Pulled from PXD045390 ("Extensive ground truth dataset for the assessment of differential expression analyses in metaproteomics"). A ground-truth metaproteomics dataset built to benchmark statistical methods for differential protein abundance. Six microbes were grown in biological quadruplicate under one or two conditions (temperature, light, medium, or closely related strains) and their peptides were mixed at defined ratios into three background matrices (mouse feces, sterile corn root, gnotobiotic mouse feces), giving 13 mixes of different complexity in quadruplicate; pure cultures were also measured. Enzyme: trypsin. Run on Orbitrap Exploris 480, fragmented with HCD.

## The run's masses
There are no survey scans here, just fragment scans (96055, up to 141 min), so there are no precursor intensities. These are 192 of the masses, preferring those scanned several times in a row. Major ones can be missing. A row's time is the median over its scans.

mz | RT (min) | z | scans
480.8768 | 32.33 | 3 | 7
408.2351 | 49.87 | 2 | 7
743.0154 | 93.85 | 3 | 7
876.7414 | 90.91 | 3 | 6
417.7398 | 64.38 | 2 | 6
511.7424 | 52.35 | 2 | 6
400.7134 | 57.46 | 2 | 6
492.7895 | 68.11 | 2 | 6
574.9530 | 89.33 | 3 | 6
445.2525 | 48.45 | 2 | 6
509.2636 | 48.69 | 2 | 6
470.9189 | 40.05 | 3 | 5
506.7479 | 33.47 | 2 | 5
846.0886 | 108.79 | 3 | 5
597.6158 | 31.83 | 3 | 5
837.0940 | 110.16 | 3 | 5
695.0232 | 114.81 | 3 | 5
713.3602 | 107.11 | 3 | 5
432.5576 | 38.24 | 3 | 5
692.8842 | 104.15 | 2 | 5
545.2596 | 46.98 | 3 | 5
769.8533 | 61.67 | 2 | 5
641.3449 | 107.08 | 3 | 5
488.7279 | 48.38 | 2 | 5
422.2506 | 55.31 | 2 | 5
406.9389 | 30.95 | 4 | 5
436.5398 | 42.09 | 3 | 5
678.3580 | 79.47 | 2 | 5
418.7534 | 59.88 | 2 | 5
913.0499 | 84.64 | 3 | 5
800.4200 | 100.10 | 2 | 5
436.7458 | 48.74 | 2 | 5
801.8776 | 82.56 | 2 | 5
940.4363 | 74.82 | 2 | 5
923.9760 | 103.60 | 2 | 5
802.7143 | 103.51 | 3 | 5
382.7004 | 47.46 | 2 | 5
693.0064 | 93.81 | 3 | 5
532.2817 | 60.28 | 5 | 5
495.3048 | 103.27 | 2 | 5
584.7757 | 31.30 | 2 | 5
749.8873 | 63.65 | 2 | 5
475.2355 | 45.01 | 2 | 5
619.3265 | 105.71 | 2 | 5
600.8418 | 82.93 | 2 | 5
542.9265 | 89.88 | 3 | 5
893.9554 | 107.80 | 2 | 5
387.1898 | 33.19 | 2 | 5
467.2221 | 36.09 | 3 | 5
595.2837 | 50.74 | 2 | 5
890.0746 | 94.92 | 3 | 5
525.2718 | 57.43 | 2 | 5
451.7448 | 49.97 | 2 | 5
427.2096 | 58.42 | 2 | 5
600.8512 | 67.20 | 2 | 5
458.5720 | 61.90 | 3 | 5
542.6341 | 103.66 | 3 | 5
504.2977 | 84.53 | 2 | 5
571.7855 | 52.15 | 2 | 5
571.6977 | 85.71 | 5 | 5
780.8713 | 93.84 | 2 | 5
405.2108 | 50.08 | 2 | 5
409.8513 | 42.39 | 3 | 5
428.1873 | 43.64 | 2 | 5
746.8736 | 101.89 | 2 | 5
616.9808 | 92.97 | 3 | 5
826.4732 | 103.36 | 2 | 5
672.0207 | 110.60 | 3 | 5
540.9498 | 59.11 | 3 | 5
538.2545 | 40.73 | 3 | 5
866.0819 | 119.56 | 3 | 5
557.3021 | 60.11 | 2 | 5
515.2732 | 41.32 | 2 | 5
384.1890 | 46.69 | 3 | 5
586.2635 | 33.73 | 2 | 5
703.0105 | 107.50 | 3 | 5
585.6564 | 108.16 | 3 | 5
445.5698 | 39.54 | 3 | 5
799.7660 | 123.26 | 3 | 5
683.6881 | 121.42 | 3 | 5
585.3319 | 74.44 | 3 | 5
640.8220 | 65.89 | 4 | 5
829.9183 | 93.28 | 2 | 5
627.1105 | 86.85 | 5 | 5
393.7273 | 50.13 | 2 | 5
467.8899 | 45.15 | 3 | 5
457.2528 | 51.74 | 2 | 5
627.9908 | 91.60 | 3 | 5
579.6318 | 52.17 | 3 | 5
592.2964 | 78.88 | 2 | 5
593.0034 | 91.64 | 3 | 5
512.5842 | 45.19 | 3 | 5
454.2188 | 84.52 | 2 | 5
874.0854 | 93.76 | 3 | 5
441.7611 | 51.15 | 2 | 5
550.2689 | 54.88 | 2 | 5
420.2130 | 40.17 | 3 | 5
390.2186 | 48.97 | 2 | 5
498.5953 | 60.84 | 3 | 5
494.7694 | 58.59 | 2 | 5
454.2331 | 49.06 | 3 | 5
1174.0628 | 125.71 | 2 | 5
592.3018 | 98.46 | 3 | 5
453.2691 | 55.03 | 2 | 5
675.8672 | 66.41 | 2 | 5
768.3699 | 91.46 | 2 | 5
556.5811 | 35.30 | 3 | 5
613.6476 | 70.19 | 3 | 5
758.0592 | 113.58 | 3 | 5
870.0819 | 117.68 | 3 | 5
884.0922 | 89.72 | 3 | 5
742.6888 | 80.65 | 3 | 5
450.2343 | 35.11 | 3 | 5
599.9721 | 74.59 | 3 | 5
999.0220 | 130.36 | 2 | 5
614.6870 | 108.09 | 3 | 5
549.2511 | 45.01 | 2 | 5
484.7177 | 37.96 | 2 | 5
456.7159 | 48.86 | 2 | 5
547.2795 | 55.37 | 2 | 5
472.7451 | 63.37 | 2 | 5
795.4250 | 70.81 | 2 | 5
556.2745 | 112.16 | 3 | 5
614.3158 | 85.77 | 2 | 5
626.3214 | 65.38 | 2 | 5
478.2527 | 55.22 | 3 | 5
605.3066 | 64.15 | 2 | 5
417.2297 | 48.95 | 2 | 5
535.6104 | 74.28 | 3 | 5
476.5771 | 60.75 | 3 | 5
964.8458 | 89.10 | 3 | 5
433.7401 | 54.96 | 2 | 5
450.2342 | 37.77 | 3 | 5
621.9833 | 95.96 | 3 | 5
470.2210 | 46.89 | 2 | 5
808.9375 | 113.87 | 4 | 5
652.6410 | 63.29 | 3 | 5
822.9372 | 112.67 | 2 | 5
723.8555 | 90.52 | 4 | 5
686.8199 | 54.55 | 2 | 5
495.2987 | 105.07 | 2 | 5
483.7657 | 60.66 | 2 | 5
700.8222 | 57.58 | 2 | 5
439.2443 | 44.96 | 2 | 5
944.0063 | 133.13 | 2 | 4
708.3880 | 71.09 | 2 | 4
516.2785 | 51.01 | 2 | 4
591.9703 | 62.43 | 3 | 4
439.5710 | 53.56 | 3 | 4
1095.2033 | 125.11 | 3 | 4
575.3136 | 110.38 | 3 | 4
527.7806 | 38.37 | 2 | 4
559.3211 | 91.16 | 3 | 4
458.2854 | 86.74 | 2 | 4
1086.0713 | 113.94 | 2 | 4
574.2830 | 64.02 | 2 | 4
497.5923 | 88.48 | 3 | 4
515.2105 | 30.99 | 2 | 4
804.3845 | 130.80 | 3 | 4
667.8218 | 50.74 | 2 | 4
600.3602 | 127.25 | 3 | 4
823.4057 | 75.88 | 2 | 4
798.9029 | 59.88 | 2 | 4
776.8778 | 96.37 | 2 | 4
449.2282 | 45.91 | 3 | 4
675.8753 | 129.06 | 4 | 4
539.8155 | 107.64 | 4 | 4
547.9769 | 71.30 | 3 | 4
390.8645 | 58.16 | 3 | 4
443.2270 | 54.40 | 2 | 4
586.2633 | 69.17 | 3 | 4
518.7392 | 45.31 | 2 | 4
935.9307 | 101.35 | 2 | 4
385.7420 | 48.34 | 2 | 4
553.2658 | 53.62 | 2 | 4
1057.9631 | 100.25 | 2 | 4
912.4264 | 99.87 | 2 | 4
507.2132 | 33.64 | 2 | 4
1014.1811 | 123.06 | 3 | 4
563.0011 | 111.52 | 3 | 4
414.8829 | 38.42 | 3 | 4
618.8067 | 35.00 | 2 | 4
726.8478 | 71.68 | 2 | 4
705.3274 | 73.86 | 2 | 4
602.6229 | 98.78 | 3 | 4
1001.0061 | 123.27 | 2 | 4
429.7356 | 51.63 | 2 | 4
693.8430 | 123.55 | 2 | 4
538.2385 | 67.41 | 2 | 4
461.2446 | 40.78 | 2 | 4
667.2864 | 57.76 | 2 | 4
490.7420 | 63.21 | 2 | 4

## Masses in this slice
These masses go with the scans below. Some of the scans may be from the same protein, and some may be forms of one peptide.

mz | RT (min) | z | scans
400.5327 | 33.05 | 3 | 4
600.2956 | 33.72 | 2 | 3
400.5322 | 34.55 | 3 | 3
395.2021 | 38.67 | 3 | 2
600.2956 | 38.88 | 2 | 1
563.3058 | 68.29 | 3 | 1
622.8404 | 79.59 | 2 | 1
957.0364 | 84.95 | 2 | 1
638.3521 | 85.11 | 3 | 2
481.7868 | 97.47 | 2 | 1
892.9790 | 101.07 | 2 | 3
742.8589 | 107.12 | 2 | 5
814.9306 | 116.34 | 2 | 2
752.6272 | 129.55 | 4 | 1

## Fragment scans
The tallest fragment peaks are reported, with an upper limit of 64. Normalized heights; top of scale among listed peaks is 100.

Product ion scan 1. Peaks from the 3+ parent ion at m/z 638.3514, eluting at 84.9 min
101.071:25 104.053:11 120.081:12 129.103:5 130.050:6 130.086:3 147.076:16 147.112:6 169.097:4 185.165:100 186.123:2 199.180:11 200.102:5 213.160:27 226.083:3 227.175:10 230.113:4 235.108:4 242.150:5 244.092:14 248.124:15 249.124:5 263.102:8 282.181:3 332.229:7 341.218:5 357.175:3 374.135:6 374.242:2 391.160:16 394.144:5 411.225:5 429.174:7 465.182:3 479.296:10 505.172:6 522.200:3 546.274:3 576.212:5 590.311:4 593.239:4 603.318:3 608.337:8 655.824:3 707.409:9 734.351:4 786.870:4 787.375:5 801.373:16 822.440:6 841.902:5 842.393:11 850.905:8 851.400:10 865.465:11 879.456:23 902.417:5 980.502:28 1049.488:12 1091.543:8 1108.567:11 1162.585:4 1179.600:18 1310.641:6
Putative peptide: KRLDADLAQITQAQITQ
Posterior probability: 0.60
Also possible: none found
Source protein: a variant or close relative of Putative pseudoazurin (azu, Q52825, Rhizobium leguminosarum), if the peptide is right
Identified fragments: 101.071 -> immonium Q, 147.076 -> y(1), 248.124 -> y(2), 130.050 -> y(1)-NH3, 230.113 -> y(2)-H2O
Probable second peptide in the scan: VIQDFMAQTGDVEFGKK, charge 3, m/z 638.32; its peaks: 147.112 -> y(1), 213.160 -> b(2), 332.229 -> y(3), 341.218 -> b(3), 479.296 -> y(4), 603.318 -> b(5), 608.337 -> y(5), 707.409 -> y(6), 734.351 -> b(6), 822.440 -> y(7), 879.456 -> y(8), 980.502 -> y(9), 1108.567 -> y(10), 1179.600 -> y(11), 1310.641 -> y(12)

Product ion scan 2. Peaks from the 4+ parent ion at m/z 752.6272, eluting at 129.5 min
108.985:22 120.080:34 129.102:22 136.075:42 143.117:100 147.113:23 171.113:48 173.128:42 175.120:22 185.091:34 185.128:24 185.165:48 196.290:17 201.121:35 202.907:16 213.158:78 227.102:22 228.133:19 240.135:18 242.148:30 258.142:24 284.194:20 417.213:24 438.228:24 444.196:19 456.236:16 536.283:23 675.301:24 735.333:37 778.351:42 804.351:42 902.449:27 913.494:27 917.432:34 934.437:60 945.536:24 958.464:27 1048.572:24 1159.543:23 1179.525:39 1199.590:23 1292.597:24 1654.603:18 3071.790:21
Putative peptide: no reliable match

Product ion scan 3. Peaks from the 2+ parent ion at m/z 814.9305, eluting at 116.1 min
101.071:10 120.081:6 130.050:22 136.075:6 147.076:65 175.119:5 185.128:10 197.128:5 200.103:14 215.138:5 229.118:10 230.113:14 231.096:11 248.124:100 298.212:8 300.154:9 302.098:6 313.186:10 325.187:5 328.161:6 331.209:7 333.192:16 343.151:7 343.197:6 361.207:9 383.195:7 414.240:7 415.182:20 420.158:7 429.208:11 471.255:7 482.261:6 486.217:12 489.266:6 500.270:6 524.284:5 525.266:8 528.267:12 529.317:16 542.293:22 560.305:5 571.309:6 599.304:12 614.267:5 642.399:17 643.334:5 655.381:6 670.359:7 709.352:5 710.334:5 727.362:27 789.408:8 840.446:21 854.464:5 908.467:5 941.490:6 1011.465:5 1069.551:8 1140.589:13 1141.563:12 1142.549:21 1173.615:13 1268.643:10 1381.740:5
Putative peptide: LDADLAQITQAQITQ
Posterior probability: 0.99
Also possible: none found
Source protein: a variant or close relative of Putative pseudoazurin (azu, Q52825, Rhizobium leguminosarum)
Identified fragments: 248.124 -> y(2), 147.076 -> y(1), 727.362 -> b(7), 130.050 -> y(1)-NH3, 542.293 -> y(5)-H2O, 840.446 -> b(8), 415.182 -> b(4), 200.103 -> int. AQ, 230.113 -> y(2)-H2O, 1140.589 -> b(11), 599.304 -> b(6), 528.267 -> b(5), 429.208 -> int. TQAQ, 231.096 -> y(2)-NH3, 313.186 -> int. LAQ, 229.118 -> b(2), 101.071 -> immonium Q, 1268.643 -> b(12), 185.128 -> int. LA, 361.207 -> y(3), 300.154 -> b(3), 789.408 -> y(7), 1069.551 -> b(10), 471.255 -> y(4)-H2O, 941.490 -> b(9), 500.270 -> a(5), 489.266 -> y(4), 328.161 -> int. QAQ, 343.197 -> y(3)-H2O, 571.309 -> a(6), 302.098 -> int. DAD, 560.305 -> y(5), 1381.740 -> b(13), 709.352 -> b(7)-H2O, 197.128 -> int. IT-H2O, 215.138 -> int. IT, 710.334 -> b(7)-NH3

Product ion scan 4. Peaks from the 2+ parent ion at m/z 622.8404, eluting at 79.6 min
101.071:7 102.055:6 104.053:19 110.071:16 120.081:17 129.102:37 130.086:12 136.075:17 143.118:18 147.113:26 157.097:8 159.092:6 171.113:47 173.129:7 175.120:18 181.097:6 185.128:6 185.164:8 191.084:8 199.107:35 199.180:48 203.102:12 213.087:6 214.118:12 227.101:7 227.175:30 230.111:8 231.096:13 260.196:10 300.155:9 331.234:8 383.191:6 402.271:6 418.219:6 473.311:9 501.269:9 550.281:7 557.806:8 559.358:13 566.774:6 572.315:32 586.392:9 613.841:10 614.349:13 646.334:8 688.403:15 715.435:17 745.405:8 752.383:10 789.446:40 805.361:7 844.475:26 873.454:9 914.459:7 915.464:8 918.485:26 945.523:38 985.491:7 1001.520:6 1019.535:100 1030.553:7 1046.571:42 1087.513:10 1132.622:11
Putative peptide: TPTTEEIAAALK
Posterior probability: 0.99
Also possible: none found
Source protein: Substrate-binding component of ABC transporter (pRL100131, Q1M818, Rhizobium johnstonii)
Identified fragments: 171.113 -> a(2), 1046.571 -> y(10), 945.523 -> y(9), 129.102 -> y(1)-H2O, 199.107 -> b(2), 572.315 -> y(11)++, 844.475 -> y(8), 147.113 -> y(1), 715.435 -> y(7), 130.086 -> y(1)-NH3, 214.118 -> int. AAA, 260.196 -> y(2), 613.841 -> precursor-H2O++, 473.311 -> y(5), 300.155 -> b(3), 586.392 -> y(6), 331.234 -> y(3), 985.491 -> b(10), 402.271 -> y(4), 181.097 -> b(2)-H2O, 102.055 -> immonium E, 383.191 -> b(4)-H2O
Probable second peptide in the scan: ILTETEASLIR, charge 2, m/z 623.36; its peaks: 175.120 -> y(1), 227.175 -> b(2), 559.358 -> y(5), 688.403 -> y(6), 789.446 -> y(7), 918.485 -> y(8), 1019.535 -> y(9), 1132.622 -> y(10)

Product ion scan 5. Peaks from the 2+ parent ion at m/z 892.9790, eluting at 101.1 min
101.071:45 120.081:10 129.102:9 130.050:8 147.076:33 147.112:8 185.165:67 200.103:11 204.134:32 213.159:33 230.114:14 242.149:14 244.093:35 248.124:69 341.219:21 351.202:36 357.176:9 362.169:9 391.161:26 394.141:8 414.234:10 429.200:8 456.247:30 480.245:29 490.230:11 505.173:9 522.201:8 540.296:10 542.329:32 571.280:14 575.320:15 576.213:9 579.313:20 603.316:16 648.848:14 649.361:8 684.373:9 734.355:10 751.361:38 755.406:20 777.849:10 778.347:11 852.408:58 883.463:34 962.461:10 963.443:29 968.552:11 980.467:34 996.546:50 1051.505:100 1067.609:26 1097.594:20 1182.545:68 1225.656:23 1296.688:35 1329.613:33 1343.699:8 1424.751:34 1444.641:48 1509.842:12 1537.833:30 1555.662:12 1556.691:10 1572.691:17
Against scan 3, this peptide measures about 156.10 Da heavier. Shared peaks include scan 3's y(1) and y(2). Shifted by that mass: that scan's b(4) to 571.280 (b(5) here), b(5) to 684.373 (b(6) here), b(6) to 755.406 (b(7) here), b(7) to 883.463 (b(8) here), b(8) to 996.546 (b(9) here).
Putative peptide: RLDADLAQITQAQITQ
Posterior probability: 0.99
Also possible: none found
Source protein: a variant or close relative of Putative pseudoazurin (azu, Q52825, Rhizobium leguminosarum)
Identified fragments: 248.124 -> y(2), 996.546 -> b(9), 101.071 -> immonium Q, 1296.688 -> b(12), 1424.751 -> b(13), 883.463 -> b(8), 147.076 -> y(1), 1537.833 -> b(14), 1225.656 -> b(11), 1097.594 -> b(10), 755.406 -> b(7), 648.848 -> b(12)++, 571.280 -> b(5), 230.114 -> y(2)-H2O, 1509.842 -> a(14), 968.552 -> a(9), 414.234 -> int. AQIT, 540.296 -> b(10)-H2O++, 684.373 -> b(6), 130.050 -> y(1)-NH3
Probable second peptide in the scan: VIQDFMAQTGDVEFGK, charge 2, m/z 892.93; its peaks: 147.112 -> y(1), 204.134 -> y(2), 213.159 -> b(2), 341.219 -> b(3), 351.202 -> y(3), 456.247 -> b(4), 480.245 -> y(4), 579.313 -> y(5), 603.316 -> b(5), 734.355 -> b(6), 751.361 -> y(7), 852.408 -> y(8), 980.467 -> y(9), 1051.505 -> y(10), 1182.545 -> y(11), 1329.613 -> y(12), 1444.641 -> y(13), 1572.691 -> y(14)

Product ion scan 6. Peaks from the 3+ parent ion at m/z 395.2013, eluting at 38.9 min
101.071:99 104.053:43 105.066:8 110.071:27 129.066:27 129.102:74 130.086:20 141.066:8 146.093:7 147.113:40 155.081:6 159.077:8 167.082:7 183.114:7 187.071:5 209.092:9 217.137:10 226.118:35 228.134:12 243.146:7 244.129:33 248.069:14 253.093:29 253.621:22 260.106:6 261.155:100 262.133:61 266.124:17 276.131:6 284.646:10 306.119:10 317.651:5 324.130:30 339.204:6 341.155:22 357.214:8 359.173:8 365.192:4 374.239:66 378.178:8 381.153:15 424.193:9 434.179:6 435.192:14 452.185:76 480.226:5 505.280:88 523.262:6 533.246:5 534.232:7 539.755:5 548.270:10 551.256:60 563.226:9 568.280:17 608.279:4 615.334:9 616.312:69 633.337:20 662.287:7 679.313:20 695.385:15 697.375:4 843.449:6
Putative peptide: ADHQVQMLNK
Posterior probability: 0.99
Also possible: none found
Source protein: Putative pseudoazurin (azu, Q52825, Rhizobium leguminosarum)
Identified fragments: 261.155 -> y(2), 101.071 -> immonium Q, 505.280 -> y(4), 452.185 -> b(4), 129.102 -> y(1)-H2O, 616.312 -> y(5)-NH3, 374.239 -> y(3), 551.256 -> b(5), 104.053 -> immonium M, 147.113 -> y(1), 244.129 -> y(2)-NH3, 324.130 -> b(3), 253.093 -> int. DH, 110.071 -> immonium H, 633.337 -> y(5), 130.086 -> y(1)-NH3, 679.313 -> b(6), 266.124 -> int. HQ, 381.153 -> int. DHQ, 228.134 -> int. QV, 548.270 -> y(9)-NH3++, 306.119 -> b(3)-H2O, 424.193 -> a(4), 357.214 -> y(3)-NH3, 359.173 -> int. VQM, 159.077 -> a(2), 534.232 -> b(5)-NH3, 243.146 -> y(2)-H2O, 662.287 -> b(6)-NH3, 434.179 -> b(4)-H2O, 276.131 -> b(5)++, 260.106 -> int. QM, 523.262 -> a(5), 187.071 -> b(2), 533.246 -> b(5)-H2O, 365.192 -> int. HQV

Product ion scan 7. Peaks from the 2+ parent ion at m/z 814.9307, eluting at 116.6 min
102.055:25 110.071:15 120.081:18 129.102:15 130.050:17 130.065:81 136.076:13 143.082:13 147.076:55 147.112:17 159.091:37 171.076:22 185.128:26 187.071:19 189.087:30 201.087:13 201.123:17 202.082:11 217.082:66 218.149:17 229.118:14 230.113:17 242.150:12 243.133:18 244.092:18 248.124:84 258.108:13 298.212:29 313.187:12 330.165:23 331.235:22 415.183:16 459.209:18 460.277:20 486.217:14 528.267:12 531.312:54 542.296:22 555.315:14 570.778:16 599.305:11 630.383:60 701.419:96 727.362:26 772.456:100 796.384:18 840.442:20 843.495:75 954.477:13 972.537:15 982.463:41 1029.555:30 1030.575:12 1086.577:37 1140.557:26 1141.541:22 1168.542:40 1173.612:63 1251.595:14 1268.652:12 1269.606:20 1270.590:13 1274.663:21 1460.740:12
The same precursor as scan 3 and at about the same time. Shared peaks include scan 3's b(4), b(5), b(6), b(7), b(8), b(12), y(1) and y(2).
Putative peptide: LDADLAQITQAQITQ
Posterior probability: 0.99
Also possible: none found
Source protein: a variant or close relative of Putative pseudoazurin (azu, Q52825, Rhizobium leguminosarum)
Identified fragments: 248.124 -> y(2), 147.076 -> y(1), 727.362 -> b(7), 542.296 -> y(5)-H2O, 840.442 -> b(8), 230.113 -> y(2)-H2O, 130.050 -> y(1)-NH3, 201.123 -> a(2), 415.183 -> b(4), 229.118 -> b(2), 528.267 -> b(5), 1268.652 -> b(12), 599.305 -> b(6)

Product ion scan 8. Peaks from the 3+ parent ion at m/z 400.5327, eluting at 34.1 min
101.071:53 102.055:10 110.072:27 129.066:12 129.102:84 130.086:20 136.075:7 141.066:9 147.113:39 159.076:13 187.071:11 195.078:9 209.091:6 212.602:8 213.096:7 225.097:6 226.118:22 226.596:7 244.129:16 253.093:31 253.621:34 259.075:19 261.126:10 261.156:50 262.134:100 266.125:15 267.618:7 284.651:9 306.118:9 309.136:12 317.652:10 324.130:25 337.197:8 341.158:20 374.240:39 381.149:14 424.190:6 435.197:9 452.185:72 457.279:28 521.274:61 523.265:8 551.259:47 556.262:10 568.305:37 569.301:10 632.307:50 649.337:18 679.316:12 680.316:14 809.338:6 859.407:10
Against scan 6, the neutral mass is about 15.99 Da heavier. Shared peaks include scan 6's b(2), b(3), b(4), b(5), b(6), y(1), y(2) and y(3). Shifted by that mass: scan 6's y(4) to 521.274, y(5) to 649.337.
Putative peptide: ADHQVQM(+15.99)LNK
Posterior probability: 0.99
Also possible: none found
Source protein: Putative pseudoazurin (azu, Q52825, Rhizobium leguminosarum)
Identified fragments: 129.102 -> y(1)-H2O, 452.185 -> b(4), 521.274 -> y(4), 101.071 -> immonium Q, 261.156 -> y(2), 632.307 -> y(5)-NH3, 551.259 -> b(5), 147.113 -> y(1), 374.240 -> y(3), 253.093 -> int. DH, 457.279 -> y(4)-CH4SO, 110.072 -> immonium H, 324.130 -> b(3), 130.086 -> y(1)-NH3, 649.337 -> y(5), 244.129 -> y(2)-NH3, 266.125 -> int. HQ, 381.149 -> int. DHQ, 159.076 -> a(2), 679.316 -> b(6), 187.071 -> b(2), 556.262 -> y(9)-NH3++, 261.126 -> int. M(+15.99)L, 306.118 -> b(3)-H2O, 523.265 -> a(5), 267.618 -> b(5)-NH3++, 226.596 -> b(4)++, 225.097 -> int. DH-CO

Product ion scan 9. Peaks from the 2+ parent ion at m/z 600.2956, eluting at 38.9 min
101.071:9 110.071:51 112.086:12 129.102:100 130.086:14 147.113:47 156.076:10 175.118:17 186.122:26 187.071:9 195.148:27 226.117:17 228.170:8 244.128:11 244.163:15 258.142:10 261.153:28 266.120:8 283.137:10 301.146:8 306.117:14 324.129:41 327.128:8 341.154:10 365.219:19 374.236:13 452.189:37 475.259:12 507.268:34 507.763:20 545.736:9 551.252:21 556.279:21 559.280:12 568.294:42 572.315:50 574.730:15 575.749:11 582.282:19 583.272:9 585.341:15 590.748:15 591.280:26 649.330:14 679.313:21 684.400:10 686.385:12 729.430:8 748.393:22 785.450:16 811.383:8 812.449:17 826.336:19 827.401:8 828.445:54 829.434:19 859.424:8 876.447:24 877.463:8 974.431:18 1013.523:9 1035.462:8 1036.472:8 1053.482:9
Same neutral mass as scan 8, in a different charge state, but 5 min later. Shared peaks include scan 8's b(3), b(4), b(5), b(6), y(1), y(2), y(3) and y(5).
Putative peptide: ADHQVQM(+15.99)LNK
Posterior probability: 0.99
Also possible: none found
Source protein: Putative pseudoazurin (azu, Q52825, Rhizobium leguminosarum)
Identified fragments: 129.102 -> y(1)-H2O, 110.071 -> immonium H, 147.113 -> y(1), 568.294 -> precursor-CH4SO++, 324.129 -> b(3), 452.189 -> b(4), 507.268 -> y(8)++, 261.153 -> y(2), 591.280 -> precursor-H2O++, 876.447 -> y(7), 748.393 -> y(6), 679.313 -> b(6), 551.252 -> b(5), 826.336 -> b(7), 306.117 -> b(3)-H2O, 649.330 -> y(5), 130.086 -> y(1)-NH3, 374.236 -> y(3), 475.259 -> y(8)-CH4SO++, 244.128 -> y(2)-NH3, 684.400 -> y(6)-CH4SO, 1013.523 -> y(8), 1053.482 -> b(9), 101.071 -> immonium Q, 187.071 -> b(2), 1036.472 -> b(9)-NH3, 859.424 -> y(7)-NH3, 1035.462 -> b(9)-H2O

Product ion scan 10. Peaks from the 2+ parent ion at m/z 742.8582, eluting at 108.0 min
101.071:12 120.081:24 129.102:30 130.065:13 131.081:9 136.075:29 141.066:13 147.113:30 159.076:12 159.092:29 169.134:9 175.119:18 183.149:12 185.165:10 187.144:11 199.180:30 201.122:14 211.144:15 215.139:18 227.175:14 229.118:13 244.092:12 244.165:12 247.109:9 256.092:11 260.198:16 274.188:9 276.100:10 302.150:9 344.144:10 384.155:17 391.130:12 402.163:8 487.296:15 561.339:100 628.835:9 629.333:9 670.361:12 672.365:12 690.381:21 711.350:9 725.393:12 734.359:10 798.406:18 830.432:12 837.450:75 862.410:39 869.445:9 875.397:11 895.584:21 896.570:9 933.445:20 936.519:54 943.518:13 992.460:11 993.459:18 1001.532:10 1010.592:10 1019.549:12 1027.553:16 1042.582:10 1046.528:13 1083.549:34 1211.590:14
Putative peptide: GTDGAM(+15.99)VFEPGFLK
Posterior probability: 0.99
Also possible: none found
Source protein: Putative pseudoazurin (azu, Q52825, Rhizobium leguminosarum)
Identified fragments: 561.339 -> y(5), 837.450 -> y(7), 936.519 -> y(8), 1083.549 -> y(9), 129.102 -> y(1)-H2O, 147.113 -> y(1), 120.081 -> immonium F, 690.381 -> y(6), 384.155 -> b(5)-H2O, 260.198 -> y(2), 141.066 -> b(2)-H2O, 672.365 -> y(6)-H2O, 159.076 -> b(2), 1019.549 -> y(9)-CH4SO, 244.092 -> int. DGA, 391.130 -> int. DGAM(+15.99), 256.092 -> b(3)-H2O, 276.100 -> int. GAM(+15.99), 247.109 -> int. M(+15.99)V, 131.081 -> a(2), 302.150 -> int. PGF, 402.163 -> b(5)
Probable second peptide in the scan: ILSTSQEVEVVVLEVDPSKR, charge 3, m/z 743.08; its peaks: 175.119 -> y(1), 227.175 -> b(2), 487.296 -> y(4), 830.432 -> y(7), 943.518 -> y(8), 1042.582 -> y(9)

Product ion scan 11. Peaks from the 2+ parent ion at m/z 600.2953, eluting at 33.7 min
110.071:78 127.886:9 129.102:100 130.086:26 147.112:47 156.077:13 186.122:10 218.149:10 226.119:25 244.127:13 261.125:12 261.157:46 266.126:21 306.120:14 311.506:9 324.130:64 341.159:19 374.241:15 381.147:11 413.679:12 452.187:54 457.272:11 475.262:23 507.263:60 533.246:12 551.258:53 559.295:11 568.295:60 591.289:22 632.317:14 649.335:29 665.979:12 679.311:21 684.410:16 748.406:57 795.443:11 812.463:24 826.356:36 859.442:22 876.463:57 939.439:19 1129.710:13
The same neutral mass as scan 8, in a different charge state and at about the same time. Shared peaks include scan 8's b(3), b(4), b(5), b(6), y(1), y(2), y(3) and y(5).
Putative peptide: ADHQVQM(+15.99)LNK
Posterior probability: 0.99
Also possible: none found
Source protein: Putative pseudoazurin (azu, Q52825, Rhizobium leguminosarum)
Identified fragments: 129.102 -> y(1)-H2O, 110.071 -> immonium H, 324.130 -> b(3), 568.295 -> precursor-CH4SO++, 507.263 -> y(8)++, 748.406 -> y(6), 876.463 -> y(7), 452.187 -> b(4), 551.258 -> b(5), 147.112 -> y(1), 261.157 -> y(2), 826.356 -> b(7), 649.335 -> y(5), 130.086 -> y(1)-NH3, 812.463 -> y(7)-CH4SO, 475.262 -> y(8)-CH4SO++, 859.442 -> y(7)-NH3, 591.289 -> precursor-H2O++, 266.126 -> int. HQ, 679.311 -> b(6), 939.439 -> b(8), 684.410 -> y(6)-CH4SO, 374.241 -> y(3), 632.317 -> y(5)-NH3, 306.120 -> b(3)-H2O, 244.127 -> y(2)-NH3, 533.246 -> b(5)-H2O, 261.125 -> int. M(+15.99)L, 413.679 -> b(7)++

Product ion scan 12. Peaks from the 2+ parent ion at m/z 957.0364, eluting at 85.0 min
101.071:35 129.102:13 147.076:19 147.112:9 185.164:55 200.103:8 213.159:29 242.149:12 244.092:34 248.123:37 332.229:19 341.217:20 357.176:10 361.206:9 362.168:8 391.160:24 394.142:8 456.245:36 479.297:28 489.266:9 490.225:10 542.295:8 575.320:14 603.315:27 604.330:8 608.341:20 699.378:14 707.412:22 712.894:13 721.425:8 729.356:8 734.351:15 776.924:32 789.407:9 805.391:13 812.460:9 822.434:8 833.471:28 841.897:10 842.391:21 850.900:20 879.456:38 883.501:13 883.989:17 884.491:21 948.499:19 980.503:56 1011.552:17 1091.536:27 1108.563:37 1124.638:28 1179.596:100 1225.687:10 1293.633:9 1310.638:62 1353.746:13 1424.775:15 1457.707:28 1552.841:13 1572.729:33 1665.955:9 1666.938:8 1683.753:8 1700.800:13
Against scan 5, the neutral mass is about 128.11 Da heavier. The peaks in common include that scan's y(1) and y(2). Shifted by that mass: that scan's b(7) to 883.501 (b(8) here), b(9) to 1124.638 (b(10) here), b(10) to 1225.687 (b(11) here), b(11) to 1353.746 (b(12) here), b(12) to 1424.775 (b(13) here).
Putative peptide: KRLDADLAQITQAQITQ
Posterior probability: 0.90
Also possible: none found
Source protein: a variant or close relative of Putative pseudoazurin (azu, Q52825, Rhizobium leguminosarum)
Identified fragments: 248.123 -> y(2), 101.071 -> immonium Q, 776.924 -> b(14)++, 833.471 -> b(15)++, 1124.638 -> b(10), 884.491 -> b(16)++ iso1, 147.076 -> y(1), 883.989 -> b(16)++, 1011.552 -> b(9), 1424.775 -> b(13), 699.378 -> b(6), 1353.746 -> b(12), 1552.841 -> b(14), 712.894 -> b(13)++, 883.501 -> b(8), 1225.687 -> b(11), 812.460 -> b(7), 361.206 -> y(3), 789.407 -> y(7), 489.266 -> y(4), 542.295 -> y(5)-H2O
Probable second peptide in the scan: VIQDFMAQTGDVEFGKK, charge 2, m/z 956.98; its peaks: 147.112 -> y(1), 213.159 -> b(2), 332.229 -> y(3), 341.217 -> b(3), 456.245 -> b(4), 479.297 -> y(4), 603.315 -> b(5), 608.341 -> y(5), 734.351 -> b(6), 805.391 -> b(7), 822.434 -> y(7), 879.456 -> y(8), 980.503 -> y(9), 1108.563 -> y(10), 1179.596 -> y(11), 1310.638 -> y(12), 1457.707 -> y(13), 1572.729 -> y(14), 1700.800 -> y(15)

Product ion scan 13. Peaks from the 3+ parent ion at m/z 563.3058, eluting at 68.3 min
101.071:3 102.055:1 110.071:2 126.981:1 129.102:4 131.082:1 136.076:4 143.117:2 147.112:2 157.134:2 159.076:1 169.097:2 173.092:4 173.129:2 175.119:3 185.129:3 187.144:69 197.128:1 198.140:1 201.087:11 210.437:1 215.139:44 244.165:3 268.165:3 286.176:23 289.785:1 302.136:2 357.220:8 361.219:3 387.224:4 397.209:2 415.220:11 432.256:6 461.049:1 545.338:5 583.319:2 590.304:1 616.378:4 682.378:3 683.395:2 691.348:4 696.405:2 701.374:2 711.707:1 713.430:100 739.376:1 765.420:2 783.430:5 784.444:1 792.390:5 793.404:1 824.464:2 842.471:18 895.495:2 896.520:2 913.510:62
Putative peptide: SLRPEVTLTTSQMPK
Posterior probability: 0.90
Also possible: none found
Source protein: Substrate-binding component of ABC transporter (pRL100131, Q1M818, Rhizobium johnstonii)
Identified fragments: 357.220 -> b(3), 783.430 -> b(7), 792.390 -> y(7), 691.348 -> y(6), 129.102 -> y(1)-H2O, 244.165 -> y(2), 101.071 -> immonium Q, 682.378 -> b(6), 765.420 -> b(7)-H2O, 173.129 -> a(2), 583.319 -> b(5), 147.112 -> y(1), 896.520 -> b(8), 590.304 -> y(5), 102.055 -> immonium E

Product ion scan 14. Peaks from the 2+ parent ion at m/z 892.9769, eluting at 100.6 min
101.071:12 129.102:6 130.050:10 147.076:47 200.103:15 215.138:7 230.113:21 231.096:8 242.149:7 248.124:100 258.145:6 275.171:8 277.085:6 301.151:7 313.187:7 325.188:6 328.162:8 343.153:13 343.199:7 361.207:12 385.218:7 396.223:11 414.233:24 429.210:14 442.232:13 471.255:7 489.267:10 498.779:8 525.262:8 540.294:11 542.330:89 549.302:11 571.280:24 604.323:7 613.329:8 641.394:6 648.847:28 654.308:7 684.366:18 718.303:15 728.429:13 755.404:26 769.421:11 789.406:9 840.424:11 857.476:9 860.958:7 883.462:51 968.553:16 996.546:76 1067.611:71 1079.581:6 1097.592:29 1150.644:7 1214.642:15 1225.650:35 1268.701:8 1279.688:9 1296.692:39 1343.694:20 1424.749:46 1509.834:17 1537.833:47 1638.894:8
Same precursor as scan 5 and at about the same time. Recurring here: that scan's b(10), b(11), b(12), b(12)++, b(13), b(14), y(1) and y(2).
Putative peptide: RLDADLAQITQAQITQ
Posterior probability: 0.99
Also possible: none found
Source protein: a variant or close relative of Putative pseudoazurin (azu, Q52825, Rhizobium leguminosarum)
Identified fragments: 248.124 -> y(2), 996.546 -> b(9), 883.462 -> b(8), 1537.833 -> b(14), 147.076 -> y(1), 1424.749 -> b(13), 1296.692 -> b(12), 1225.650 -> b(11), 1097.592 -> b(10), 648.847 -> b(12)++, 755.404 -> b(7), 571.280 -> b(5), 414.233 -> int. AQIT, 230.113 -> y(2)-H2O, 684.366 -> b(6), 1509.834 -> a(14), 968.553 -> a(9), 200.103 -> int. AQ, 429.210 -> int. TQAQ, 442.232 -> b(8)++, 101.071 -> immonium Q, 361.207 -> y(3), 549.302 -> b(10)++, 540.294 -> b(10)-H2O++, 769.421 -> b(14)++, 130.050 -> y(1)-NH3, 489.267 -> y(4), 789.406 -> y(7), 328.162 -> int. QAQ, 231.096 -> y(2)-NH3, 498.779 -> b(9)++, 1638.894 -> b(15), 1268.701 -> a(12), 613.329 -> b(11)++, 343.199 -> y(3)-H2O, 471.255 -> y(4)-H2O, 385.218 -> b(3), 313.187 -> int. LAQ, 242.149 -> int. QI, 301.151 -> int. TQA, 215.138 -> int. IT, 604.323 -> b(11)-H2O++, 1079.581 -> b(10)-H2O
Probable second peptide in the scan: GDLGVEM(+15.99)PLESVPGIQK, charge 2, m/z 892.96; its peaks: 275.171 -> y(2), 542.330 -> y(5), 641.394 -> y(6), 718.303 -> b(7), 728.429 -> y(7), 857.476 -> y(8), 1067.611 -> y(10), 1214.642 -> y(11), 1343.694 -> y(12)

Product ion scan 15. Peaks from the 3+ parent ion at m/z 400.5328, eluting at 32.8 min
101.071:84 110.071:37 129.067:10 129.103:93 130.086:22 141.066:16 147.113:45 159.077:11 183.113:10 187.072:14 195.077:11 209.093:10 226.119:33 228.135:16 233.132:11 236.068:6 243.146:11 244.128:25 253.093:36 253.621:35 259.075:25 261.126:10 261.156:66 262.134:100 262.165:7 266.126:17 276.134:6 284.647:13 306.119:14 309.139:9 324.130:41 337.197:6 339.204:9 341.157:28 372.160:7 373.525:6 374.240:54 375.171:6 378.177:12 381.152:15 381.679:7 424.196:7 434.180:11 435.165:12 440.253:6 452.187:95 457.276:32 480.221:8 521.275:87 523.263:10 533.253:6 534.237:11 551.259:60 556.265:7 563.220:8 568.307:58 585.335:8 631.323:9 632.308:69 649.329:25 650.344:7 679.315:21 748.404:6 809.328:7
Same neutral mass as scan 9, at another charge, but 6 min earlier. Shared peaks include scan 9's b(4), b(5), b(6), y(1), y(2), y(3), y(5) and y(6).
Putative peptide: ADHQVQM(+15.99)LNK
Posterior probability: 0.99
Also possible: none found
Source protein: Putative pseudoazurin (azu, Q52825, Rhizobium leguminosarum)
Identified fragments: 452.187 -> b(4), 129.103 -> y(1)-H2O, 521.275 -> y(4), 101.071 -> immonium Q, 632.308 -> y(5)-NH3, 261.156 -> y(2), 551.259 -> b(5), 374.240 -> y(3), 147.113 -> y(1), 324.130 -> b(3), 110.071 -> immonium H, 253.093 -> int. DH, 457.276 -> y(4)-CH4SO, 649.329 -> y(5), 244.128 -> y(2)-NH3, 130.086 -> y(1)-NH3, 679.315 -> b(6), 266.126 -> int. HQ, 228.135 -> int. QV, 381.152 -> int. DHQ, 306.119 -> b(3)-H2O, 187.072 -> b(2), 435.165 -> b(4)-NH3, 243.146 -> y(2)-H2O, 159.077 -> a(2), 434.180 -> b(4)-H2O, 534.237 -> b(5)-NH3, 233.132 -> int. M(+15.99)L-CO, 523.263 -> a(5), 261.126 -> int. M(+15.99)L, 585.335 -> y(5)-CH4SO, 480.221 -> int. DHQV, 424.196 -> a(4), 556.265 -> y(9)-NH3++, 809.328 -> b(7)-NH3, 533.253 -> b(5)-H2O, 276.134 -> b(5)++, 375.171 -> int. VQM(+15.99), 748.404 -> y(6)

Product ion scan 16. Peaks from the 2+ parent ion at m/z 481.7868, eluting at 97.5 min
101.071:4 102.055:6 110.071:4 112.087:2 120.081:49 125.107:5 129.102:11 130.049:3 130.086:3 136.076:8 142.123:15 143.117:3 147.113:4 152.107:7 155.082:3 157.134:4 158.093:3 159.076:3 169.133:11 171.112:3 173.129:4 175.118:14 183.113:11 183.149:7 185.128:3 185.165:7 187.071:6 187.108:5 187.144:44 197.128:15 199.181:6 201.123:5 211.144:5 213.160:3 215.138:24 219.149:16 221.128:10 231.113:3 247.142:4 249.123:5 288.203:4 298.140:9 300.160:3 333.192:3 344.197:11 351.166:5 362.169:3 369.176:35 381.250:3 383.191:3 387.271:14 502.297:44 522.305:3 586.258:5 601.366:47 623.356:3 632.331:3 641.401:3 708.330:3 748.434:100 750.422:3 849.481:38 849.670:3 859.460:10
Putative peptide: LTFVDVIR
Posterior probability: 0.99
Also possible: none found
Source protein: Substrate-binding component of ABC transporter (pRL100131, Q1M818, Rhizobium johnstonii)
Identified fragments: 748.434 -> y(6), 120.081 -> immonium F, 601.366 -> y(5), 502.297 -> y(4), 187.144 -> a(2), 849.481 -> y(7), 215.138 -> b(2), 219.149 -> int. FV-CO, 197.128 -> b(2)-H2O, 175.118 -> y(1), 387.271 -> y(3), 344.197 -> b(3)-H2O, 221.128 -> int. TF-CO, 185.165 -> int. VI-CO, 249.123 -> int. TF, 247.142 -> int. FV, 288.203 -> y(2), 231.113 -> int. TF-H2O, 362.169 -> int. FVD, 158.093 -> y(1)-NH3, 213.160 -> int. VI, 112.087 -> immonium R-NH3

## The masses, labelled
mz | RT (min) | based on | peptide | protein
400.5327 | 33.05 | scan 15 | ADHQVQM(+15.99)LNK | azu
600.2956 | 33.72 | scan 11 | ADHQVQM(+15.99)LNK | azu
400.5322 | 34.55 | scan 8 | ADHQVQM(+15.99)LNK | azu
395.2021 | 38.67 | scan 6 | ADHQVQMLNK | azu
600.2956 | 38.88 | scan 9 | ADHQVQM(+15.99)LNK | azu
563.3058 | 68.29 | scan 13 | SLRPEVTLTTSQMPK | Substrate-binding component of ABC transporter (Q1M818)
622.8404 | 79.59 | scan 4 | TPTTEEIAAALK | Substrate-binding component of ABC transporter (Q1M818)
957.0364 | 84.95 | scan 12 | KRLDADLAQITQAQITQ | a variant or close relative of azu
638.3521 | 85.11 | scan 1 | KRLDADLAQITQAQITQ (uncertain) | a variant or close relative of azu, if the peptide is right
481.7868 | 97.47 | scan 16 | LTFVDVIR | Substrate-binding component of ABC transporter (Q1M818)
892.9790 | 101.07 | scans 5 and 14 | RLDADLAQITQAQITQ | a variant or close relative of azu
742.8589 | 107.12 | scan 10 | GTDGAM(+15.99)VFEPGFLK | azu
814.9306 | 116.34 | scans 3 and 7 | LDADLAQITQAQITQ | a variant or close relative of azu
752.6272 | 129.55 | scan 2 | unknown | -

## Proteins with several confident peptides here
- Scans 3, 5, 6, 7, 8, 9, 10, 11, 12, 14 and 15: 5 peptides of Putative pseudoazurin (azu, Q52825, Rhizobium leguminosarum) or of its close relatives. Scan 1 may belong here too.
- Scans 4, 13 and 16: 3 peptides of Substrate-binding component of ABC transporter (pRL100131, Q1M818, Rhizobium johnstonii). These scans cover residues 202-216, 346-357 and 394-401 of its 424 residues.